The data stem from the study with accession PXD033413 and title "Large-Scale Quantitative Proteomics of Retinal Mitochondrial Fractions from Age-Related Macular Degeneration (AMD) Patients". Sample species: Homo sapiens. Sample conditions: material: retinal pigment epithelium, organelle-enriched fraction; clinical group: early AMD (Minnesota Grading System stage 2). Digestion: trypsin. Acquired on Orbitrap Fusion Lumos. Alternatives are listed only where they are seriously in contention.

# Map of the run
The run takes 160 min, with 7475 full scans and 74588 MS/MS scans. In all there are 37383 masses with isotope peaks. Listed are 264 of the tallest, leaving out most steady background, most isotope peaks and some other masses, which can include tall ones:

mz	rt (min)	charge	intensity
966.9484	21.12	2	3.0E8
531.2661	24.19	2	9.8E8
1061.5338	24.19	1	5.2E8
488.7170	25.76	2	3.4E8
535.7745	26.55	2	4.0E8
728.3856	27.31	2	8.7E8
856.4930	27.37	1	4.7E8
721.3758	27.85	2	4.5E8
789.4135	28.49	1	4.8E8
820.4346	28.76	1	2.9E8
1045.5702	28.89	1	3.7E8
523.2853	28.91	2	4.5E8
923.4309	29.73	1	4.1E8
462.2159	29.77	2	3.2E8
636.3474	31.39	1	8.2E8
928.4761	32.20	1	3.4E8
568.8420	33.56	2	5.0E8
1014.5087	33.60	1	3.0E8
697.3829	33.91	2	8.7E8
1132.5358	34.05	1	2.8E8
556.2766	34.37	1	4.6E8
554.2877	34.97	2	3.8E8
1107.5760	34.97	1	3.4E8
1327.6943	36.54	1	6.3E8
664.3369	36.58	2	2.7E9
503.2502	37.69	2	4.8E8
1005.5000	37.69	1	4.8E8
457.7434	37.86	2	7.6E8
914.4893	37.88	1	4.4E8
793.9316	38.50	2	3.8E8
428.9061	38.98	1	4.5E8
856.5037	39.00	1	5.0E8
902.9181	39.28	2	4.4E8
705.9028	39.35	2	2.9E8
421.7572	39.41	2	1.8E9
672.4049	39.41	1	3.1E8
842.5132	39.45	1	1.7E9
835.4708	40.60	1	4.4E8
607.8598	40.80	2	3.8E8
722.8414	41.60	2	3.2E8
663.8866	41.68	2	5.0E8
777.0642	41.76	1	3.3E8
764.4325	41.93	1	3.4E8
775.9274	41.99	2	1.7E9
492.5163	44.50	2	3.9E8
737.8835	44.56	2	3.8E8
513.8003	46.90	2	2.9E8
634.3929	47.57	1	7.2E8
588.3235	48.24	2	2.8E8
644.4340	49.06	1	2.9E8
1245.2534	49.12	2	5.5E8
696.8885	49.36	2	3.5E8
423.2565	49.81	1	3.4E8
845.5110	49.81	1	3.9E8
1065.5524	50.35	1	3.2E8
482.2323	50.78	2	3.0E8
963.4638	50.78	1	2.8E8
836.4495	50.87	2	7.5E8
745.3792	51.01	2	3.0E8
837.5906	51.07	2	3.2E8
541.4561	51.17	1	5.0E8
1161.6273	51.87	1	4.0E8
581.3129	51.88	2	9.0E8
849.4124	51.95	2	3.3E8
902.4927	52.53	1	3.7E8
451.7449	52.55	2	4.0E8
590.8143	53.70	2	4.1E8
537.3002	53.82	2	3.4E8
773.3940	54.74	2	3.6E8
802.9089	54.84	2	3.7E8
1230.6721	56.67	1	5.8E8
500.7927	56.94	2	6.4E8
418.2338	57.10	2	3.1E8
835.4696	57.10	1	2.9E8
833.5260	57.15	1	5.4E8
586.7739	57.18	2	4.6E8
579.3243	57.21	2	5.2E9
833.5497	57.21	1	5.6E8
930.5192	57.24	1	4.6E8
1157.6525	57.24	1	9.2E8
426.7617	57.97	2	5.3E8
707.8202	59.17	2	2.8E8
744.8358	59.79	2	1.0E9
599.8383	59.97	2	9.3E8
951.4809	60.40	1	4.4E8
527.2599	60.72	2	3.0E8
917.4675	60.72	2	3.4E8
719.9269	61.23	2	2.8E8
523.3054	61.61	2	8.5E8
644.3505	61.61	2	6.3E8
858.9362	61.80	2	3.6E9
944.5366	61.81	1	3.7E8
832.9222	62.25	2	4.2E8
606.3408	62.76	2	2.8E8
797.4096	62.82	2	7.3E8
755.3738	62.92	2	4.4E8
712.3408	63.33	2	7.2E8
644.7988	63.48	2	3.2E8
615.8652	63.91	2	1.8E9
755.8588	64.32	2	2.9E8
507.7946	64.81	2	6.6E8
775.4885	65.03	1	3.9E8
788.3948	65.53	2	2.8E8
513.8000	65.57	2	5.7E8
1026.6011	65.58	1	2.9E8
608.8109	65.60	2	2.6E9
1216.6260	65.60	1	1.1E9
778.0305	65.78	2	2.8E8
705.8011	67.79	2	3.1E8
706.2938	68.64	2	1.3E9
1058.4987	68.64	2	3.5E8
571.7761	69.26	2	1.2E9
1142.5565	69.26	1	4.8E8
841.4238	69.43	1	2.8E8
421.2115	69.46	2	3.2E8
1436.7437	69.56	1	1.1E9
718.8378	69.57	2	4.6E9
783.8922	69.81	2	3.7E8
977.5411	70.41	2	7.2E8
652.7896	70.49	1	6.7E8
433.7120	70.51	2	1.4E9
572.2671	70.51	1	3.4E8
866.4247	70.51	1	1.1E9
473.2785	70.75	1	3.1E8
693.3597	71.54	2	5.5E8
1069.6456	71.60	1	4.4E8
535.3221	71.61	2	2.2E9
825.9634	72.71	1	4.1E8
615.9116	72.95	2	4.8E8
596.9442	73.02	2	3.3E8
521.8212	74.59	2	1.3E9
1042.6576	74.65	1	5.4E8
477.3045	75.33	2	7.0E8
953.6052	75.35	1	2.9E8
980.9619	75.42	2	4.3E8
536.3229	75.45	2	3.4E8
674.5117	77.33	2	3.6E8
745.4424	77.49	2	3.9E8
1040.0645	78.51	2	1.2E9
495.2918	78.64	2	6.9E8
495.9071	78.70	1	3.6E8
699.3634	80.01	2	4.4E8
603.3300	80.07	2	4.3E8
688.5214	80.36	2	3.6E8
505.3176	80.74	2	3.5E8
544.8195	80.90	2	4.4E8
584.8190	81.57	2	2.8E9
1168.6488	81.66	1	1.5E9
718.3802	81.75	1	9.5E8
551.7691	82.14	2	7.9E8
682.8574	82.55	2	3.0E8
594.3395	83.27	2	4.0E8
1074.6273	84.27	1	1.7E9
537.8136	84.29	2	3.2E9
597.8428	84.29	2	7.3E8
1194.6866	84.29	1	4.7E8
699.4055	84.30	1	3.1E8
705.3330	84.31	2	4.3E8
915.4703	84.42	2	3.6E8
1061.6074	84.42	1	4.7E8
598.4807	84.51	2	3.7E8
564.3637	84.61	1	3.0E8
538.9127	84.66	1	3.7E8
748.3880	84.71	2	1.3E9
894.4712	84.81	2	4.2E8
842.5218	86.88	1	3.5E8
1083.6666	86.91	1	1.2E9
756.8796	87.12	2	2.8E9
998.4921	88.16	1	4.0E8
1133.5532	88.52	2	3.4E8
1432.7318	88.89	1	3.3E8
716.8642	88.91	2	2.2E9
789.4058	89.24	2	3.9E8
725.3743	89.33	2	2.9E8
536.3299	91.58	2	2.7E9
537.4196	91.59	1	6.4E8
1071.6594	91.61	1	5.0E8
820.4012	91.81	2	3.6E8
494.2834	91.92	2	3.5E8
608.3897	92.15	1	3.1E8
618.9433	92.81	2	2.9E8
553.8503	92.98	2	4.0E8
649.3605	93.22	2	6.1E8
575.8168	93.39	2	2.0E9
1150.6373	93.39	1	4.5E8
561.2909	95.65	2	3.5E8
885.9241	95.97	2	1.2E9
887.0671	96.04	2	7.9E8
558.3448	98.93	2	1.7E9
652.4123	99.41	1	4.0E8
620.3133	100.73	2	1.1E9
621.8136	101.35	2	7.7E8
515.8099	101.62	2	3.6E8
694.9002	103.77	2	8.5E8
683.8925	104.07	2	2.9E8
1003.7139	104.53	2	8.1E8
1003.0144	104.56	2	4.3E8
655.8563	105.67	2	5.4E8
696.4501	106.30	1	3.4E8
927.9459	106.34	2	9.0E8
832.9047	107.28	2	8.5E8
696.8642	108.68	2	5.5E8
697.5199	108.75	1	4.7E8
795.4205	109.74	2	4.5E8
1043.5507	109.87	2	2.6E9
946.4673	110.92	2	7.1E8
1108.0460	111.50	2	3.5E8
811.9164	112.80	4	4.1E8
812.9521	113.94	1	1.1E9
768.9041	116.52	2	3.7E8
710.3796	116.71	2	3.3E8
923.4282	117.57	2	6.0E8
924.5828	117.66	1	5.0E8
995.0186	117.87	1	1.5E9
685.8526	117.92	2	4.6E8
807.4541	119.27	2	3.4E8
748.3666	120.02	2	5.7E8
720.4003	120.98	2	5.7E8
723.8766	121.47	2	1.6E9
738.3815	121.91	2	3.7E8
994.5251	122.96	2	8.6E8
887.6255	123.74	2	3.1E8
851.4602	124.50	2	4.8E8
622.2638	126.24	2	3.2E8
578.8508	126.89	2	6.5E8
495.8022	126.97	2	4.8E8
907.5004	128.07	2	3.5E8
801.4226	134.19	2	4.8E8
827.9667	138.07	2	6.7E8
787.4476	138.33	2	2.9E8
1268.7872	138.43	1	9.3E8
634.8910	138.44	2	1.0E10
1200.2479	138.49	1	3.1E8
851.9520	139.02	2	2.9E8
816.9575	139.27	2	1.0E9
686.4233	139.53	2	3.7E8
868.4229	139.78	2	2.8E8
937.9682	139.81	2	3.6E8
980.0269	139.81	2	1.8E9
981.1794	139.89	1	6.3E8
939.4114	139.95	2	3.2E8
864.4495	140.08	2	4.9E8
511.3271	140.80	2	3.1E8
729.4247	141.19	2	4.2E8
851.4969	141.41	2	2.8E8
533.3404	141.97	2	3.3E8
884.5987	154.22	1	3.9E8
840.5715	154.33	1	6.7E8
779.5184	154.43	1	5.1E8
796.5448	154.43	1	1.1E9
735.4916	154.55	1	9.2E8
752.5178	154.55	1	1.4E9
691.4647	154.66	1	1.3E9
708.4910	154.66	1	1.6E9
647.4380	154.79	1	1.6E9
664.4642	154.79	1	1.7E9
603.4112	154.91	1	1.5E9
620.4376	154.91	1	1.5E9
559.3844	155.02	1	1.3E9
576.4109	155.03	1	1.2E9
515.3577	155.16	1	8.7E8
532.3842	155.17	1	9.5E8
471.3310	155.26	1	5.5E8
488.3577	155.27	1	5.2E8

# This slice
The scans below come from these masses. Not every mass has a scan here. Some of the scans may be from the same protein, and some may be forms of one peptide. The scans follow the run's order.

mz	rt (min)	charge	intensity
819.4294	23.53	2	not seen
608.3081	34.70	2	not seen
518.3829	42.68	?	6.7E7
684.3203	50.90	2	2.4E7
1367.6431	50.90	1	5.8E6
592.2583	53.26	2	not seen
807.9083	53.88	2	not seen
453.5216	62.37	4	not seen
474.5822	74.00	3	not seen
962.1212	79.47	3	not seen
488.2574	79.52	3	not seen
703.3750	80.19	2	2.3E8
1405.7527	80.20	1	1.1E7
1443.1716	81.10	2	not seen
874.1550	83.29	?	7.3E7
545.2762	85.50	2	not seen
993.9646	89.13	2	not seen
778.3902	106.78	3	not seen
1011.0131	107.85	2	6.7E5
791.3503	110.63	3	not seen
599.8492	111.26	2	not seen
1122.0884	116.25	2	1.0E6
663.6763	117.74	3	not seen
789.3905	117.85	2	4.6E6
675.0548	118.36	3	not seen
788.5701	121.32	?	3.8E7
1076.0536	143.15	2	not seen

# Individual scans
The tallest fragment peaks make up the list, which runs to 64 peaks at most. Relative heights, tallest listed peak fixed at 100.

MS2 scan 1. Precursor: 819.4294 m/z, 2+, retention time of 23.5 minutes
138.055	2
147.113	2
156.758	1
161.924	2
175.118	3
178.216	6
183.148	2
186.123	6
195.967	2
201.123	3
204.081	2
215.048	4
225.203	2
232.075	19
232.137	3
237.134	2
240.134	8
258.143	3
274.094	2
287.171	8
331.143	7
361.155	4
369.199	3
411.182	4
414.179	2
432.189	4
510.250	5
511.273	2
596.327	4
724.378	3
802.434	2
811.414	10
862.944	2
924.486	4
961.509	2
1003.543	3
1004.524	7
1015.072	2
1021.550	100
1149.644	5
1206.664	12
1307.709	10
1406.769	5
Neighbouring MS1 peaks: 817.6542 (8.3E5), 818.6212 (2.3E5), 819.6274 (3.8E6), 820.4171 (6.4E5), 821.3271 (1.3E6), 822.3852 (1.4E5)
Fragment ions:
1021.550 y10
232.075 b2
1206.664 y12
1307.709 y13
811.414 y8
287.171 internal TGK
240.134 internal VTG-H2O
1004.524 y10-NH3
331.143 b3
186.123 internal GK
1406.769 y14
1149.644 y11
924.486 y9
432.189 b4
596.327 y6
361.155 internal C[Carbamidomethyl]VT
201.123 internal VT
369.199 y3
724.378 y7
1003.543 y10-H2O
175.118 y1
232.137 y2
258.143 internal VTG
511.273 y10++
204.081 a2
414.179 b4-H2O
Rank 1: AC[Carbamidomethyl]VTGKPISQGGIHGR, probability 99%

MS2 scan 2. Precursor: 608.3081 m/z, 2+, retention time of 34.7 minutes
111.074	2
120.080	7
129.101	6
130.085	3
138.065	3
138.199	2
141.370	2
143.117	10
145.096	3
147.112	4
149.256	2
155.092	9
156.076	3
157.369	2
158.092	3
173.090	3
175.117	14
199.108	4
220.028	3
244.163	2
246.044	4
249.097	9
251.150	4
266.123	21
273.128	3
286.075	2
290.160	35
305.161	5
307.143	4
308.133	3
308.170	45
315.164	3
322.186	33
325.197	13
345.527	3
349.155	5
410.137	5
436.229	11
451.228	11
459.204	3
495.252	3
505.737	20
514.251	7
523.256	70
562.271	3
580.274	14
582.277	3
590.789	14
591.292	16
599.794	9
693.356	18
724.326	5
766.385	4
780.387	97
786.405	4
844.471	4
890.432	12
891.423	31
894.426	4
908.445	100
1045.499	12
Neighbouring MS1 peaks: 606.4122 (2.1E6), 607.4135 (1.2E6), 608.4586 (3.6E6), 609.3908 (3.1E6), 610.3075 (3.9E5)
Fragment ions:
908.445 y7
780.387 y6
523.256 b5
308.170 b3
290.160 b3-H2O
322.186 y2
891.423 y7-NH3
266.123 internal HQ
693.356 y5
175.117 y1
580.274 y4
890.432 y7-H2O
1045.499 y8
436.229 b4
451.228 y3
143.117 a2
599.794 p-NH3++
120.080 immonium F
514.251 y8-H2O++
305.161 y2-NH3
894.426 b8
251.150 internal LH
158.092 y1-NH3
459.204 internal SIEE
Rank 1: GLHQSIEEFR, probability 99%

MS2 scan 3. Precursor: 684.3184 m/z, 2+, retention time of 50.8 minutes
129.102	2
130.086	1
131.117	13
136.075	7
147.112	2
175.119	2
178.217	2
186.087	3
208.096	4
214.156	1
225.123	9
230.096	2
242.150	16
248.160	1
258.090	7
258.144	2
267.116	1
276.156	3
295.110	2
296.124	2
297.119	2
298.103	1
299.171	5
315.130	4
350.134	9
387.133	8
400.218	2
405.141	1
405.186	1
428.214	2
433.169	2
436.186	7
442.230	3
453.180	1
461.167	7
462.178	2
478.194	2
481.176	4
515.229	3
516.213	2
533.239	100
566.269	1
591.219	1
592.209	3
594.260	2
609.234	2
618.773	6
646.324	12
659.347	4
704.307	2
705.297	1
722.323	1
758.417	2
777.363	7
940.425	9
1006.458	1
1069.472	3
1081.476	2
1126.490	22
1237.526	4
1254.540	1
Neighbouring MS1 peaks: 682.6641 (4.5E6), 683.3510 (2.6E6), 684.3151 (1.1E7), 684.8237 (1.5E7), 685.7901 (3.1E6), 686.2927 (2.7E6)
Fragment ions:
533.239 y4
1126.490 y9
242.150 b2
646.324 y5
940.425 y7
225.123 b2-NH3
350.134 internal GEY
387.133 internal PC[Carbamidomethyl]E
777.363 y6
258.090 internal PC[Carbamidomethyl]
136.075 immonium Y
436.186 y3
618.773 y10-H2O++
299.171 b3
1237.526 y10-NH3
315.130 internal QGE
481.176 internal GEYM
276.156 y2
515.229 y4-H2O
186.087 internal QG
1069.472 y8
258.144 y2-H2O
129.102 y1-H2O
147.112 y1
428.214 b4
516.213 y4-NH3
295.110 internal YM
230.096 internal PC[Carbamidomethyl]-CO
704.307 b6-H2O
400.218 a4
297.119 internal QGE-H2O
478.194 internal QGEY
722.323 b6
214.156 a2
1254.540 y10
130.086 y1-NH3
267.116 internal YM-CO
705.297 b6-NH3
Rank 1: IQGEYMIPC[Carbamidomethyl]EK, probability 99%

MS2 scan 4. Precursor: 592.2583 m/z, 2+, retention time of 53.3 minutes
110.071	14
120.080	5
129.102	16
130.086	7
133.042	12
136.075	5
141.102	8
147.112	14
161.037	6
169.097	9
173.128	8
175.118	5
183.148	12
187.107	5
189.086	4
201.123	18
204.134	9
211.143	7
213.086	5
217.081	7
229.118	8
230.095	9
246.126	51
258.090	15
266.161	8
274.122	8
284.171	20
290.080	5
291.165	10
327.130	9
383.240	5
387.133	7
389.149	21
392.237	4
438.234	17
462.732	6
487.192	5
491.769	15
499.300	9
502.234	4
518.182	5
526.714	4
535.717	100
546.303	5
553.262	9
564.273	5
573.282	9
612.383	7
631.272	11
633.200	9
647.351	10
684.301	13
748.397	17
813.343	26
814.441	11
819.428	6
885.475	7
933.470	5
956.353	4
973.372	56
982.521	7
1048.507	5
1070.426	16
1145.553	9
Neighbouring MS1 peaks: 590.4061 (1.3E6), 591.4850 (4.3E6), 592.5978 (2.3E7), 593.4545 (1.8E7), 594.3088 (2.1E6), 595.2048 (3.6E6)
Fragment ions:
535.717 y9++
973.372 y8
813.343 y7
438.234 y4
129.102 y1-H2O
1070.426 y9
258.090 internal PC[Carbamidomethyl]
147.112 y1
684.301 y6
133.042 immonium C(cam)
183.148 a2
291.165 y3
230.095 internal PC[Carbamidomethyl]-CO
204.134 y2
553.262 y5
633.200 internal PC[Carbamidomethyl]EMD
211.143 b2
130.086 y1-NH3
387.133 internal PC[Carbamidomethyl]E
187.107 y2-NH3
290.080 internal C[Carbamidomethyl]E
487.192 y8++
120.080 immonium F
526.714 y9-H2O++
956.353 y8-NH3
Rank 1: LPC[Carbamidomethyl]EMDFSGK, probability 99%
Further peaks fit a co-eluting peptide: C[Carbamidomethyl]IDLEPDNATTYVHK (3+, m/z 592.61): b2 274.122, y2 284.171, y3 383.240, b3 389.149, b4 502.234, y4 546.303, b5 631.272, y5 647.351, y6 748.397, y9 1048.507, y10 1145.553

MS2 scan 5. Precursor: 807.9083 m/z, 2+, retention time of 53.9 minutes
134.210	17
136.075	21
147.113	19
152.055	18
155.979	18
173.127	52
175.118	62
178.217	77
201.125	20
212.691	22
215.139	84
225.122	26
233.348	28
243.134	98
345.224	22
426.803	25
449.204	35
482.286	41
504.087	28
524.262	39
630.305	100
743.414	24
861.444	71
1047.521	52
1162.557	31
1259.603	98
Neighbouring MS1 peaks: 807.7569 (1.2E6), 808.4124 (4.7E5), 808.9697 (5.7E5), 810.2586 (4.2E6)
Fragment ions:
630.305 y11++
243.134 b2
1259.603 y11
215.139 a2
861.444 y8
175.118 y1
1047.521 y9
482.286 y4
524.262 y9++
1162.557 y10
225.122 b2-H2O
345.224 y3
Rank 1: ELLPDWGGQHHGLR, probability 99%

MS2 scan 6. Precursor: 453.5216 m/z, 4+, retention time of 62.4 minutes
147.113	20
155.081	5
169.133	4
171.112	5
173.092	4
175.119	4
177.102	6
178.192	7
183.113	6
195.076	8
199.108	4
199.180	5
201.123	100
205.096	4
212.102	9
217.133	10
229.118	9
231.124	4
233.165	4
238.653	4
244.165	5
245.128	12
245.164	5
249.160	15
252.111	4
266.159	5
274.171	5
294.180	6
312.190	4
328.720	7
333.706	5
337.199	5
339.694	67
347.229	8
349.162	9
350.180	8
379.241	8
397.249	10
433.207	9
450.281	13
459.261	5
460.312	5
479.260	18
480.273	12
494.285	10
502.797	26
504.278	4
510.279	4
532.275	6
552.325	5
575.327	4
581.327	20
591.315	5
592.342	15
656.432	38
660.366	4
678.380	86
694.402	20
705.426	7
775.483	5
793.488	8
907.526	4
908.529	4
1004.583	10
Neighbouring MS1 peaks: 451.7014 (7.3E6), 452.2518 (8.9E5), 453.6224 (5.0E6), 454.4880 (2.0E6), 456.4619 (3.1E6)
Fragment ions:
656.432 y6
502.797 y9++
694.402 b6
147.113 y1
450.281 b4
1004.583 y9
217.133 b4-NH3++
494.285 y9-NH3++
397.249 y7++
349.162 internal PNH
379.241 b3
793.488 y7
347.229 y3
328.720 y6++
460.312 y4
266.159 b2
775.483 y7-H2O
274.171 b5++
908.529 y8 13C
907.526 y8
Rank 1: KHLAPFLPNHPVISLK, probability 99%

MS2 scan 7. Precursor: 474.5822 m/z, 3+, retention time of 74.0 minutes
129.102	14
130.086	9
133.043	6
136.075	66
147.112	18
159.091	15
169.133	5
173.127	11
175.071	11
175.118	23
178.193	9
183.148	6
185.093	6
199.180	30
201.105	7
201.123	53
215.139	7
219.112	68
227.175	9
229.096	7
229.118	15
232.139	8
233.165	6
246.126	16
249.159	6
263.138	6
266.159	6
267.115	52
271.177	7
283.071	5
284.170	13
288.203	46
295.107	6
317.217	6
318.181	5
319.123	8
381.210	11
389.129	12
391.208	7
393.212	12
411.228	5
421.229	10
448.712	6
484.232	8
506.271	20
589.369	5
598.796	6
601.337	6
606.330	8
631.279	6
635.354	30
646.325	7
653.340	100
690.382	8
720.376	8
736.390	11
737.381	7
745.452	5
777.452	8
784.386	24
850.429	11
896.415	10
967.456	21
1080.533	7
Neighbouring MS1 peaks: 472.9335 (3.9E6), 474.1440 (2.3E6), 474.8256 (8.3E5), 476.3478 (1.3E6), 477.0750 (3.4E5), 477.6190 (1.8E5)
Fragment ions:
199.180 a2
967.456 y7
147.112 y1
159.091 immonium W
129.102 y1-H2O
284.170 y2
736.390 y5
896.415 y6
421.229 y3
227.175 b2
130.086 y1-NH3
484.232 y7++
1080.533 y8
448.712 y6++
133.043 immonium C(cam)
266.159 y2-H2O
Rank 1: LLDIAC[Carbamidomethyl]W[Oxidation]IHHK, probability 75% or none of these, probability 25%

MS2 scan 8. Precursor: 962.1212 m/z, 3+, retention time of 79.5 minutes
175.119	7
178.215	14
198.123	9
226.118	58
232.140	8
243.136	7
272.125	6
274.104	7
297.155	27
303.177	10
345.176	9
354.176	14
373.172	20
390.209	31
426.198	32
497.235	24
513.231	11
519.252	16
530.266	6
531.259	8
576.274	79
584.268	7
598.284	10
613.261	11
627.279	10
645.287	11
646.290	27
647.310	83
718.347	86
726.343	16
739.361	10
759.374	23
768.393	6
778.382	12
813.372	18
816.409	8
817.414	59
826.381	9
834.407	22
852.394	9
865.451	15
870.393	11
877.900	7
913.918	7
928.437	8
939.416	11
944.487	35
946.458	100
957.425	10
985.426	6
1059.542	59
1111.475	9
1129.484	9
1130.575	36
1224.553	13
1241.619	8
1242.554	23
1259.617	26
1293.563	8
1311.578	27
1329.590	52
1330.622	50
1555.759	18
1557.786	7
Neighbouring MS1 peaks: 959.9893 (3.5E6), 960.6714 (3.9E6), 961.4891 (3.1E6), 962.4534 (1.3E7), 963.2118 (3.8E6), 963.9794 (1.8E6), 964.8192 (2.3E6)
Fragment ions:
946.458 y10
718.347 y8
647.310 y7
576.274 y6
817.414 y9
1059.542 y11
226.118 b3-H2O
1329.590 b14
1130.575 y12
426.198 internal PQAE
390.209 y4
1311.578 b14-H2O
297.155 internal PQA
1259.617 y13
497.235 internal PQAEA
1242.554 b13
373.172 b4
1555.759 y16
813.372 b8
519.252 y5
726.343 b7
354.176 internal PQQ
1224.553 b13-H2O
778.382 y16++
613.261 internal PQQSGD
870.393 b9
303.177 y3
598.284 b6
957.425 a10
1111.475 b12-H2O
345.176 a4
1129.484 b12
232.140 y2
1241.619 y13-H2O
928.437 y10-H2O
175.119 y1
274.104 internal SGE
243.136 internal IE
985.426 b10
272.125 internal AEA
Rank 1: VSGEPQQSGDGSLSPQAEAIEVAAGESAGR, probability 99%

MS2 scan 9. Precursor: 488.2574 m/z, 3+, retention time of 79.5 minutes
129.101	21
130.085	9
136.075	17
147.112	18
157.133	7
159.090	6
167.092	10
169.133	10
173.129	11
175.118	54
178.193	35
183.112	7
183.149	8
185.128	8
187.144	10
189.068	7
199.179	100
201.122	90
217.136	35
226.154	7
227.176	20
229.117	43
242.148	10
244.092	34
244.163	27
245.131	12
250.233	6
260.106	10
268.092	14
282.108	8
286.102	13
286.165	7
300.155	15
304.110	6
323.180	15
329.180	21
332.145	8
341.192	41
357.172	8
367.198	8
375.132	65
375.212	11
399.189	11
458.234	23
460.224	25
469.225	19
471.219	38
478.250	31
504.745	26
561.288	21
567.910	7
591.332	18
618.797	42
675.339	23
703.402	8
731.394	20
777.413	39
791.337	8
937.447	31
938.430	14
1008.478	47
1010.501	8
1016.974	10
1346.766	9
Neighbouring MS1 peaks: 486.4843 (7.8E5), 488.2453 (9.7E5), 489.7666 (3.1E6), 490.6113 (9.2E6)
Fragment ions:
199.179 a2
1008.478 y7
618.797 y9++
341.192 y2
777.413 y5
937.447 y6
478.250 y3
504.745 y7++
675.339 y10++
129.101 y1-H2O
561.288 y8++
227.176 b2
469.225 y6++
591.332 y4
147.112 y1
300.155 internal DIA
323.180 y2-H2O
130.085 y1-NH3
159.090 immonium W
Rank 1: LLDIAC[Carbamidomethyl]WIHH[Carbamidomethyl]K, probability 90%

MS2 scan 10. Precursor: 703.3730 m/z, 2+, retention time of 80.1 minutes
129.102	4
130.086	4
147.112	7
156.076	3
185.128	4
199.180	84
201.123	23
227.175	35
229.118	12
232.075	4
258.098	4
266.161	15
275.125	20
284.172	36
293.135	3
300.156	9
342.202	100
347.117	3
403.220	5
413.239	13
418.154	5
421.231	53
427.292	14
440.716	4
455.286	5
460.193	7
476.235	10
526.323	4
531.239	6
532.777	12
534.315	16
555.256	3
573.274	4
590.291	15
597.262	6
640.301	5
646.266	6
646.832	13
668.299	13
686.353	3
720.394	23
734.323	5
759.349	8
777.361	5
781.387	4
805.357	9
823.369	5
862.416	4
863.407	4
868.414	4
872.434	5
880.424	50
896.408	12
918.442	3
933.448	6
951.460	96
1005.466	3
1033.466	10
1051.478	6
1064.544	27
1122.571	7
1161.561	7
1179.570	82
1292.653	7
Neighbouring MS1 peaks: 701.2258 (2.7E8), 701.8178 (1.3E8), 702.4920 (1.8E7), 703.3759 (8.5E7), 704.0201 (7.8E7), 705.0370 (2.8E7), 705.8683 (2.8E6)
Compared with scan 9, this peptide measures about 57.02 Da lighter. Shared peaks include scan 9's b2 and y1. Shifted by that mass: that scan's y2 to 284.172, y3 to 421.231, y4 to 534.315, y5 to 720.394, y6 to 880.424.
Fragment ions:
342.202 b3
951.460 y7
199.180 a2
1179.570 y9
421.231 y3
880.424 y6
284.172 y2
227.175 b2
1064.544 y8
720.394 y5
201.123 internal LD-CO
275.125 internal HH
534.315 y4
266.161 y2-H2O
590.291 y9++
427.292 a4
646.832 y10++
413.239 internal LDIA
532.777 y8++
229.118 internal LD
476.235 y7++
300.156 internal DIA
147.112 y1
1161.561 y9-H2O
1292.653 y10
1122.571 b9
597.262 internal C[Carbamidomethyl]WIH
531.239 internal IAC[Carbamidomethyl]W
403.220 y3-H2O
872.434 b7
418.154 internal AC[Carbamidomethyl]W
455.286 b4
129.102 y1-H2O
130.086 y1-NH3
185.128 internal IA
440.716 y6++
232.075 internal AC[Carbamidomethyl]
526.323 b5
686.353 b6
347.117 internal C[Carbamidomethyl]W
Rank 1: LLDIAC[Carbamidomethyl]WIHHK, probability 99%

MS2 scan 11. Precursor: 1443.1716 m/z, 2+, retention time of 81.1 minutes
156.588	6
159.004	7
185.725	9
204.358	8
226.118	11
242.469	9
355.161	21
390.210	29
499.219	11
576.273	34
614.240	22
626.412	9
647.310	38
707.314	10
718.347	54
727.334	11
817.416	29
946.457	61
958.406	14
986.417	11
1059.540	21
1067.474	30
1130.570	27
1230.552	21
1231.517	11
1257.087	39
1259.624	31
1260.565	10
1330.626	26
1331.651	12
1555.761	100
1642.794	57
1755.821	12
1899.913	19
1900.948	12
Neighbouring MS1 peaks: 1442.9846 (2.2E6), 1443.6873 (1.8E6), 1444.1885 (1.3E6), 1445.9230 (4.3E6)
Fragment ions:
1555.761 y16
946.457 y10
1642.794 y17
718.347 y8
1257.087 y26++
647.310 y7
576.273 y6
1259.624 y13
390.210 y4
817.416 y9
1130.570 y12
614.240 internal PQQ[Deamidated]SGD
1059.540 y11
355.161 b4-H2O
1899.913 y20
958.406 a10
226.118 b3-H2O
727.334 b7
986.417 b10
Rank 1: VSGEPQQ[Deamidated]SGDGSLSPQAEAIEVAAGESAGR, probability 50% or VSGEPQ[Deamidated]QSGDGSLSPQAEAIEVAAGESAGR, probability 40%
Too few site-determining ions to place the modification firmly.

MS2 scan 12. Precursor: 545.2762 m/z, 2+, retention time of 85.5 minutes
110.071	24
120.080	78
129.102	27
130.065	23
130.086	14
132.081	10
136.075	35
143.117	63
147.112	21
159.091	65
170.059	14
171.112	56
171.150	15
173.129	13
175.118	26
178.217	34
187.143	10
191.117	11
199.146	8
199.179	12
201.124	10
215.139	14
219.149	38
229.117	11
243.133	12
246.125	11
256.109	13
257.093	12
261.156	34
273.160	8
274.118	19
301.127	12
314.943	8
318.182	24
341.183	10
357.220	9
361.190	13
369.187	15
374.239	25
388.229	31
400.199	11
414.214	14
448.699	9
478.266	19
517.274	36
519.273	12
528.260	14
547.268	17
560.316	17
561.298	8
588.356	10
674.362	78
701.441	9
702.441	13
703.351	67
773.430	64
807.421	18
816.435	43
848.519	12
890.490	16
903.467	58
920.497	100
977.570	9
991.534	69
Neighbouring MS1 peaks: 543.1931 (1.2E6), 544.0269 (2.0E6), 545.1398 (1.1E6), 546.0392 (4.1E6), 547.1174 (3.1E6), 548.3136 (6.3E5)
Fragment ions:
703.351 y6
159.091 immonium W
903.467 y8
816.435 y7
517.274 y5
388.229 y4
175.118 y1
274.118 b2
256.109 b2-H2O
246.125 a2
Rank 1: WSLWEGGVR, probability 99%
Further peaks fit a co-eluting peptide: VAFVNWINK (2+, m/z 545.80): y1 147.112, b2 171.112, y2 261.156, b3 318.182, y3 374.239, y4 560.316, y5 674.362, y6 773.430, y7 920.497, y8 991.534

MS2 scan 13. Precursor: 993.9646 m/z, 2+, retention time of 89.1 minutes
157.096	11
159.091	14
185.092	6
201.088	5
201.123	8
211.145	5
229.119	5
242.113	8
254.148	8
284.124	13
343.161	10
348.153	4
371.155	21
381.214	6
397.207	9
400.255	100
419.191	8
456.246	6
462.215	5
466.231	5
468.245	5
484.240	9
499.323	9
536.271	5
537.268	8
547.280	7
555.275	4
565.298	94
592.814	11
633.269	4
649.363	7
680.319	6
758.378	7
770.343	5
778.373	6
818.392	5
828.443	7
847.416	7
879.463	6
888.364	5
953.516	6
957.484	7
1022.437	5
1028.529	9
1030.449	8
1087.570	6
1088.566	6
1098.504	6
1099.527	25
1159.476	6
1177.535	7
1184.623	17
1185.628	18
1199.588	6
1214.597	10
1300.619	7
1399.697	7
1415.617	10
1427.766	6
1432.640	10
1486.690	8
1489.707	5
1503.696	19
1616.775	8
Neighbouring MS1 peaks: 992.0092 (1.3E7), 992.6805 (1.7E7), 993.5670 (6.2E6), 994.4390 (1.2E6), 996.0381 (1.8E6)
Fragment ions:
400.255 y4
371.155 b4
1503.696 y14
159.091 immonium W
284.124 internal PGE
157.096 a2
1432.640 y13
343.161 a4
1214.597 y12
1415.617 y13-NH3
397.207 internal PGEL
499.323 y5
484.240 b5
1028.529 y10
201.123 internal EV-CO
537.268 b6-H2O
1030.449 b10
1616.775 y15
242.113 b3
254.148 internal VPG
828.443 y8
957.484 y9
1159.476 b11
456.246 a5
185.092 b2
466.231 b5-H2O
229.119 internal EV
201.088 internal AE
468.245 internal PGELA
888.364 b8
555.275 b6
Rank 1: SPGELAW[Dioxidation]DAAEEAEVPGVK, probability 90%

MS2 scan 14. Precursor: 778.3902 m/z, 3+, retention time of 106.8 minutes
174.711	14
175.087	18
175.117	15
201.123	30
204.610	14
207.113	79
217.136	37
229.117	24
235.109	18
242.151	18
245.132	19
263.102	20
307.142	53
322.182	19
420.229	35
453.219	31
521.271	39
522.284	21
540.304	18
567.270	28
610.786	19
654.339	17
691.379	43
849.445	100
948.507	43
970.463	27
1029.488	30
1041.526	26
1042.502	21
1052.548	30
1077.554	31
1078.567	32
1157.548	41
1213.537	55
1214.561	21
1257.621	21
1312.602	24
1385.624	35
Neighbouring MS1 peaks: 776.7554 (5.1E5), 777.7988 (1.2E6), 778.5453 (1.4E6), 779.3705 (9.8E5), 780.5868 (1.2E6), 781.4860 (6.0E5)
Fragment ions:
849.445 y8
207.113 a2
307.142 y2
691.379 y6
948.507 y9
1157.548 b9
521.271 y4
420.229 y3
1385.624 b11
1078.567 y10 13C
1077.554 y10
1029.488 b8
201.123 internal LD-CO
1041.526 y18-NH3++
229.117 internal LD
235.109 b2
Rank 1: AYW[Oxidation]QVHLDQVEVASGLTLC[Carbamidomethyl]K, probability 60% or AYWQVH[Oxidation]LDQVEVASGLTLC[Carbamidomethyl]K, probability 5% or none of these, probability 35%
Too few site-determining ions to place the modification firmly.

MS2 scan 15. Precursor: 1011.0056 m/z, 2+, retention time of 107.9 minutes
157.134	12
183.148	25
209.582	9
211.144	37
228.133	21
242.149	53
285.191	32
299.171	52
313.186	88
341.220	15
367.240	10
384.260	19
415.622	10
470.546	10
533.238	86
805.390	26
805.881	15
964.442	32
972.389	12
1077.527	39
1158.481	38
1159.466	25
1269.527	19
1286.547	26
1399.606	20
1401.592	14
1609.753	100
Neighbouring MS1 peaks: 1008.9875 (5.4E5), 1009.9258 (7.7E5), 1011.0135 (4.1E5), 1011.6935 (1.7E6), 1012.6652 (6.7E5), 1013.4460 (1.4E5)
Fragment ions:
1609.753 y13
313.186 b4
533.238 y4
242.149 b3
299.171 internal IQG
1158.481 y9
211.144 internal PL
285.191 a4
1286.547 y10
805.390 y13++
183.148 internal PL-CO
228.133 internal GAV
1399.606 y11
1269.527 y10-NH3
341.220 internal IGAV
157.134 a2
Rank 1: AIGAVPLIQGEYM[Dioxidation]IPC[Carbamidomethyl]EK, probability 40% or none of these, probability 60%

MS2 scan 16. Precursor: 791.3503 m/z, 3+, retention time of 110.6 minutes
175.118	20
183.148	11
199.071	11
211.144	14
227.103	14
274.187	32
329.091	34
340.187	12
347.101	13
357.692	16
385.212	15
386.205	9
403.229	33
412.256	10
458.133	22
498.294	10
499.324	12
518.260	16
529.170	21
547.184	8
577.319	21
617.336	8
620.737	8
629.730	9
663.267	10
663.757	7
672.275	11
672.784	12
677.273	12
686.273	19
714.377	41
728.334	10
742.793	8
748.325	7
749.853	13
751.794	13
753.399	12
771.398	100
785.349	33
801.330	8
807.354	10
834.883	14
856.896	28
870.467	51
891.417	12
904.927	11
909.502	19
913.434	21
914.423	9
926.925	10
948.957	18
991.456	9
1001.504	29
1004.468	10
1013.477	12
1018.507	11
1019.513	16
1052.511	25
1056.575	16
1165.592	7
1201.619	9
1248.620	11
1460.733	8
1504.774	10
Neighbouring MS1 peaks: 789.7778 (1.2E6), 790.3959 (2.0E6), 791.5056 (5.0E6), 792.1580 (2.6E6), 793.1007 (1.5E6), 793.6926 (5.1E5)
Fragment ions:
771.398 y7
870.467 y8
714.377 y6
329.091 b3-H2O
785.349 p-H2O+++
403.229 y3
274.187 y2
1001.504 y9
856.896 y16++
458.133 b4-H2O
913.434 y17++
529.170 b5-H2O
175.118 y1
948.957 y18++
518.260 y4
357.692 y6++
347.101 b3
753.399 y7-H2O
1013.477 y19++
904.927 y17-NH3++
1004.468 y19-H2O++
807.354 y15++
1201.619 y11
386.205 y7++
1460.733 y14
547.184 b5
Rank 1: EGC[Carbamidomethyl]EAIVDTGTSLMVGPVDEVR + a calcium ion in place of two protons (+37.947 Da) (site open), probability 90%

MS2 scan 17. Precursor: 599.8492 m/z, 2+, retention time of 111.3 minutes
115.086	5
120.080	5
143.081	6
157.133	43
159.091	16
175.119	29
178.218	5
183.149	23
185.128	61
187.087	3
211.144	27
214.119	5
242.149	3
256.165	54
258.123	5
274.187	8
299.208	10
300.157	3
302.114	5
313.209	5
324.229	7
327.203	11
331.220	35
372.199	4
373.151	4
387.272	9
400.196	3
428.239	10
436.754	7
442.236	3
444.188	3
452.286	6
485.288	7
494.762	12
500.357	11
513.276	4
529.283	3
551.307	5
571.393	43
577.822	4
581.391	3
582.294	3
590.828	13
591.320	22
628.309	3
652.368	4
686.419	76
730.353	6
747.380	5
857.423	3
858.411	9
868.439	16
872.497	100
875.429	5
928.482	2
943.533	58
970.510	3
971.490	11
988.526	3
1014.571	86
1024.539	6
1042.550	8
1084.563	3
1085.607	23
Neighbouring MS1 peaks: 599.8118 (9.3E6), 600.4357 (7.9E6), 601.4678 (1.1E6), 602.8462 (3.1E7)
Fragment ions:
872.497 y7
1014.571 y9
686.419 y6
185.128 b2
943.533 y8
256.165 b3
571.393 y5
157.133 a2
175.119 y1
1085.607 y10
159.091 immonium W
500.357 y4
327.203 b4
428.239 y7-NH3++
299.208 a4
387.272 y3
274.187 y2
485.288 a5
436.754 y7++
143.081 internal AA
258.123 internal AW
115.086 internal AA-CO
214.119 internal AAA
302.114 internal WD
513.276 b5
373.151 internal AWD
400.196 internal AAAW
628.309 b6
444.188 internal AAWD
300.157 internal DAL
Rank 1: LAAAWDALIVR, probability 99%

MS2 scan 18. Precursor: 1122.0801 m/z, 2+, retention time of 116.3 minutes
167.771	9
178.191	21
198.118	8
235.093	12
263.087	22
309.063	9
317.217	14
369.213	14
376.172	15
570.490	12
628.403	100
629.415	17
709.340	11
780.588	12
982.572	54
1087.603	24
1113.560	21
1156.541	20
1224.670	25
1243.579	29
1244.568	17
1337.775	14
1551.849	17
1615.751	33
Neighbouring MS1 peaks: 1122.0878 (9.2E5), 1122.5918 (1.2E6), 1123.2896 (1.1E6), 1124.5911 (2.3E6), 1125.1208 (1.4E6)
Fragment ions:
628.403 y6
982.572 y9-H2O
1615.751 b14
1243.579 b11
1224.670 y11
1087.603 y10
263.087 b2
1113.560 p-NH3++
1156.541 b10
1551.849 y14
376.172 b3
369.213 internal AVPT
1337.775 y12
317.217 y3
235.093 a2
Rank 1: MMITSQDVLHSW[Oxidation]AVPTLGLK, probability 40% or none of these, probability 60%

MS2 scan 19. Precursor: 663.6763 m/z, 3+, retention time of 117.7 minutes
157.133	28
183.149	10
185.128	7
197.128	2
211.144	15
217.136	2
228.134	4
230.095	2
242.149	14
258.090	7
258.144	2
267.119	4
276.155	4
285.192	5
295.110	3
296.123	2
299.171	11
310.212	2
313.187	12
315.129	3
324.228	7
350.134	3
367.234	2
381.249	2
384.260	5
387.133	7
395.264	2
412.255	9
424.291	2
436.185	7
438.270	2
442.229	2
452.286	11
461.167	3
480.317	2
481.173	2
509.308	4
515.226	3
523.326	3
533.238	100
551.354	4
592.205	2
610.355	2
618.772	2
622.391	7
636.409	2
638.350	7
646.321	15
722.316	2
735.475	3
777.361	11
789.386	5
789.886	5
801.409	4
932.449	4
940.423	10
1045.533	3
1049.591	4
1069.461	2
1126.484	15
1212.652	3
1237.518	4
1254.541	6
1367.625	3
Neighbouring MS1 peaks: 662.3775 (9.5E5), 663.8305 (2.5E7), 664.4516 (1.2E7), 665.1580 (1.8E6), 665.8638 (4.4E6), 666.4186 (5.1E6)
Relative to scan 3, the neutral mass is about 621.38 Da heavier. Recurring here: scan 3's y3, y4, y5, y6, y7, y8, y9 and y10. Shifted by that mass: scan 3's b4 to 1049.591 (b11 here).
Fragment ions:
533.238 y4
157.133 a2
211.144 internal PL
646.321 y5
1126.484 y9
242.149 b3
313.187 b4
299.171 internal IQG
452.286 internal PLIQ
777.361 y6
940.423 y7
183.149 internal PL-CO
412.255 b5
324.228 internal PLI
185.128 b2
387.133 internal PC[Carbamidomethyl]E
258.090 internal PC[Carbamidomethyl]
622.391 b7
638.350 internal PLIQGE
436.185 y3
1254.541 y10
384.260 a5
789.886 y13++ 13C
789.386 y13++
285.192 a4
1237.518 y10-NH3
509.308 b6
1049.591 b11
276.155 y2
228.134 internal GAV
350.134 internal GEY
1367.625 y11
515.226 y4-H2O
315.129 internal QGE
1212.652 b12
735.475 b8
295.110 internal YM
618.772 y10-H2O++
258.144 y2-H2O
1069.461 y8
230.095 internal PC[Carbamidomethyl]-CO
310.212 internal VPL
381.249 internal AVPL
481.173 internal GEYM
197.128 internal VP
Rank 1: AIGAVPLIQGEYMIPC[Carbamidomethyl]EK, probability 99%

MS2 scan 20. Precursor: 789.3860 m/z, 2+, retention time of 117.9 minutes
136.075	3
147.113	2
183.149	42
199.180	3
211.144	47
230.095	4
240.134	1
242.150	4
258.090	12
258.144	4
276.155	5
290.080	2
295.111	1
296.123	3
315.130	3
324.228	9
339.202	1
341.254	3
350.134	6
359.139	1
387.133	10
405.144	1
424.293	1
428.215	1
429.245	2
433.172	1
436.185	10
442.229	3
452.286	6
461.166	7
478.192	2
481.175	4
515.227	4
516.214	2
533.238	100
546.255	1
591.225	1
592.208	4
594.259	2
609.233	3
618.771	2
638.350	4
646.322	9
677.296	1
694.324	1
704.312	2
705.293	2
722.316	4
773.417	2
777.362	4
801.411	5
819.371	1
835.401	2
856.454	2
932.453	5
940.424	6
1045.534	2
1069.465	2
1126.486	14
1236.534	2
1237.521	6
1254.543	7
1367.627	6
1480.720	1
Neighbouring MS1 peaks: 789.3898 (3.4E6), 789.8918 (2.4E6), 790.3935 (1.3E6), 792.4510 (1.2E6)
Against scan 3, the neutral mass is about 210.14 Da heavier. Recurring here: scan 3's y3, y4, y5, y6, y7, y8, y9 and y10. Moved by the same mass: scan 3's b2 to 452.286 (b4 here), b4 to 638.350 (b6 here), b6 to 932.453 (b8 here).
Fragment ions:
533.238 y4
211.144 b2
183.149 a2
1126.486 y9
258.090 internal PC[Carbamidomethyl]
387.133 internal PC[Carbamidomethyl]E
436.185 y3
646.322 y5
324.228 b3
1254.543 y10
350.134 internal GEY
1237.521 y10-NH3
940.424 y7
1367.627 y11
452.286 b4
801.411 b7
276.155 y2
932.453 b8
515.227 y4-H2O
258.144 y2-H2O
777.362 y6
230.095 internal PC[Carbamidomethyl]-CO
638.350 b6
481.175 internal GEYM
242.150 internal IQ
315.130 internal QGE
136.075 immonium Y
516.214 y4-NH3
1069.465 y8
1045.534 b9
478.192 internal QGEY
147.113 y1
1236.534 y10-H2O
290.080 internal C[Carbamidomethyl]E
618.771 y10-H2O++
773.417 a7
428.215 internal IQGE
295.111 internal YM
424.293 a4
1480.720 y12
Rank 1: PLIQGEYMIPC[Carbamidomethyl]EK, probability 99%

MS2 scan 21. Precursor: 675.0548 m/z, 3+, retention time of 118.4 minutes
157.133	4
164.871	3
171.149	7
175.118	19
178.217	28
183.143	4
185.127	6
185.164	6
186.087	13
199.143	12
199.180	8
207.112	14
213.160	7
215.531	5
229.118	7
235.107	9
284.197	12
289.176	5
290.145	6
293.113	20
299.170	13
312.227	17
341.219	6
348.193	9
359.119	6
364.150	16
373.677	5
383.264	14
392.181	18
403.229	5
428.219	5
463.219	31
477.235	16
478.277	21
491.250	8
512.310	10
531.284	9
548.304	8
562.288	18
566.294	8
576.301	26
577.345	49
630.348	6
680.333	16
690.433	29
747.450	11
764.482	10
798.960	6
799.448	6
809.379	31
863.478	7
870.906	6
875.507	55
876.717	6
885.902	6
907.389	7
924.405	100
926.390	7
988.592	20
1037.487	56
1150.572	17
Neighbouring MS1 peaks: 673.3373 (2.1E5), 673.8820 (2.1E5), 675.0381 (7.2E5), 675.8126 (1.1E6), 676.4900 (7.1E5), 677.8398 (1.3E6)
Fragment ions:
577.345 y11++
478.277 y9++
175.118 y1
199.143 b2
512.310 b5
171.149 a2
863.478 y17++
799.448 b8
Rank 1: VVVVDSVTAVVSPLLGGQQR, probability 90%
Further peaks fit a co-eluting peptide: HVQLVLGQLIDENYLDR (3+, m/z 675.70): y2 290.145, y3 403.229, y4 566.294, y5 680.333, b6 690.433, b7 747.450, y6 809.379, b8 875.507, y7 924.405, b9 988.592, y8 1037.487, y9 1150.572

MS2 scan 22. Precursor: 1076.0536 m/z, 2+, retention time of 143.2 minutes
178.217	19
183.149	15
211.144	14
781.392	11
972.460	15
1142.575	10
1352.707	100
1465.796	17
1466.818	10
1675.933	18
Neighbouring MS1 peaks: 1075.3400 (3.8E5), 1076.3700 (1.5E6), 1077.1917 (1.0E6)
Fragment ions:
1352.707 y12
1675.933 y15
1465.796 y13
183.149 internal PI-CO
972.460 y8
211.144 internal PI
781.392 b8-H2O
1142.575 y10
Rank 1: GMGETPILPLGISYIEDFAK, probability 90%

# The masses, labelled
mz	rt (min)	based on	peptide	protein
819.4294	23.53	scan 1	AC[Carbamidomethyl]VTGKPISQGGIHGR	GLUD1 (or a close relative)
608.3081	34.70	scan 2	GLHQSIEEFR	PLEC
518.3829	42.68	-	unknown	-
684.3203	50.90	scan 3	IQGEYMIPC[Carbamidomethyl]EK	CTSD
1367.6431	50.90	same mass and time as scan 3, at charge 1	IQGEYMIPC[Carbamidomethyl]EK	CTSD
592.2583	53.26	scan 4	LPC[Carbamidomethyl]EMDFSGK	GLDC
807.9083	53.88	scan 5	ELLPDWGGQHHGLR	CPT1C
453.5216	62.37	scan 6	KHLAPFLPNHPVISLK	GLDC
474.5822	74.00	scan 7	LLDIAC[Carbamidomethyl]W[Oxidation]IHHK (uncertain)	CTSD, if the peptide is right
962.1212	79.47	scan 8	VSGEPQQSGDGSLSPQAEAIEVAAGESAGR	CLIC6
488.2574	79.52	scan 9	LLDIAC[Carbamidomethyl]WIHH[Carbamidomethyl]K	CTSD
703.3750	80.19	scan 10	LLDIAC[Carbamidomethyl]WIHHK	CTSD
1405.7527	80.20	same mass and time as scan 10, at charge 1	LLDIAC[Carbamidomethyl]WIHHK	CTSD
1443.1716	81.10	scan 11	VSGEPQQ[Deamidated]SGDGSLSPQAEAIEVAAGESAGR (site uncertain)	CLIC6
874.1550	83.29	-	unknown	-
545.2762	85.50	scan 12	WSLWEGGVR	ARSB
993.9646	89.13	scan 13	SPGELAW[Dioxidation]DAAEEAEVPGVK	CLIC6
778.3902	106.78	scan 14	AYW[Oxidation]QVHLDQVEVASGLTLC[Carbamidomethyl]K (uncertain)	CTSD, if the peptide is right
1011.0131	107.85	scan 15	AIGAVPLIQGEYM[Dioxidation]IPC[Carbamidomethyl]EK (only a guess)	CTSD, if the peptide is right
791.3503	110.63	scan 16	EGC[Carbamidomethyl]EAIVDTGTSLMVGPVDEVR with a calcium ion in place of two protons (+37.947 Da) (unlocalised)	CTSD
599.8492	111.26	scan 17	LAAAWDALIVR	ADPGK
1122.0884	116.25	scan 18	MMITSQDVLHSW[Oxidation]AVPTLGLK (only a guess)	MT-CO2, if the peptide is right
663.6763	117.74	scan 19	AIGAVPLIQGEYMIPC[Carbamidomethyl]EK	CTSD
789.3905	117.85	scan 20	PLIQGEYMIPC[Carbamidomethyl]EK	CTSD
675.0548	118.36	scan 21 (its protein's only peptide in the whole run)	VVVVDSVTAVVSPLLGGQQR	RAD51D (rests on one peptide)
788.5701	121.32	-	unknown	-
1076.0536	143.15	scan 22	GMGETPILPLGISYIEDFAK	SLCO1A2

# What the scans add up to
- Scans 3, 9, 10, 16, 19 and 20: 5 peptides of Cathepsin D (CTSD, P07339). These scans cover residues 112-122, 288-309 and 314-331 of its 412 residues. Scans 7, 14 and 15 may belong here too.
- Scans 4 and 6: 2 peptides of Glycine dehydrogenase (decarboxylating), mitochondrial (GLDC, P23378). These scans cover residues 248-257 and 774-789 of its 1020 residues.
- Scans 8, 11 and 13: 2 peptides of Chloride intracellular channel protein 6 (CLIC6, Q96NY7). These scans cover residues 292-340 of its 704 residues.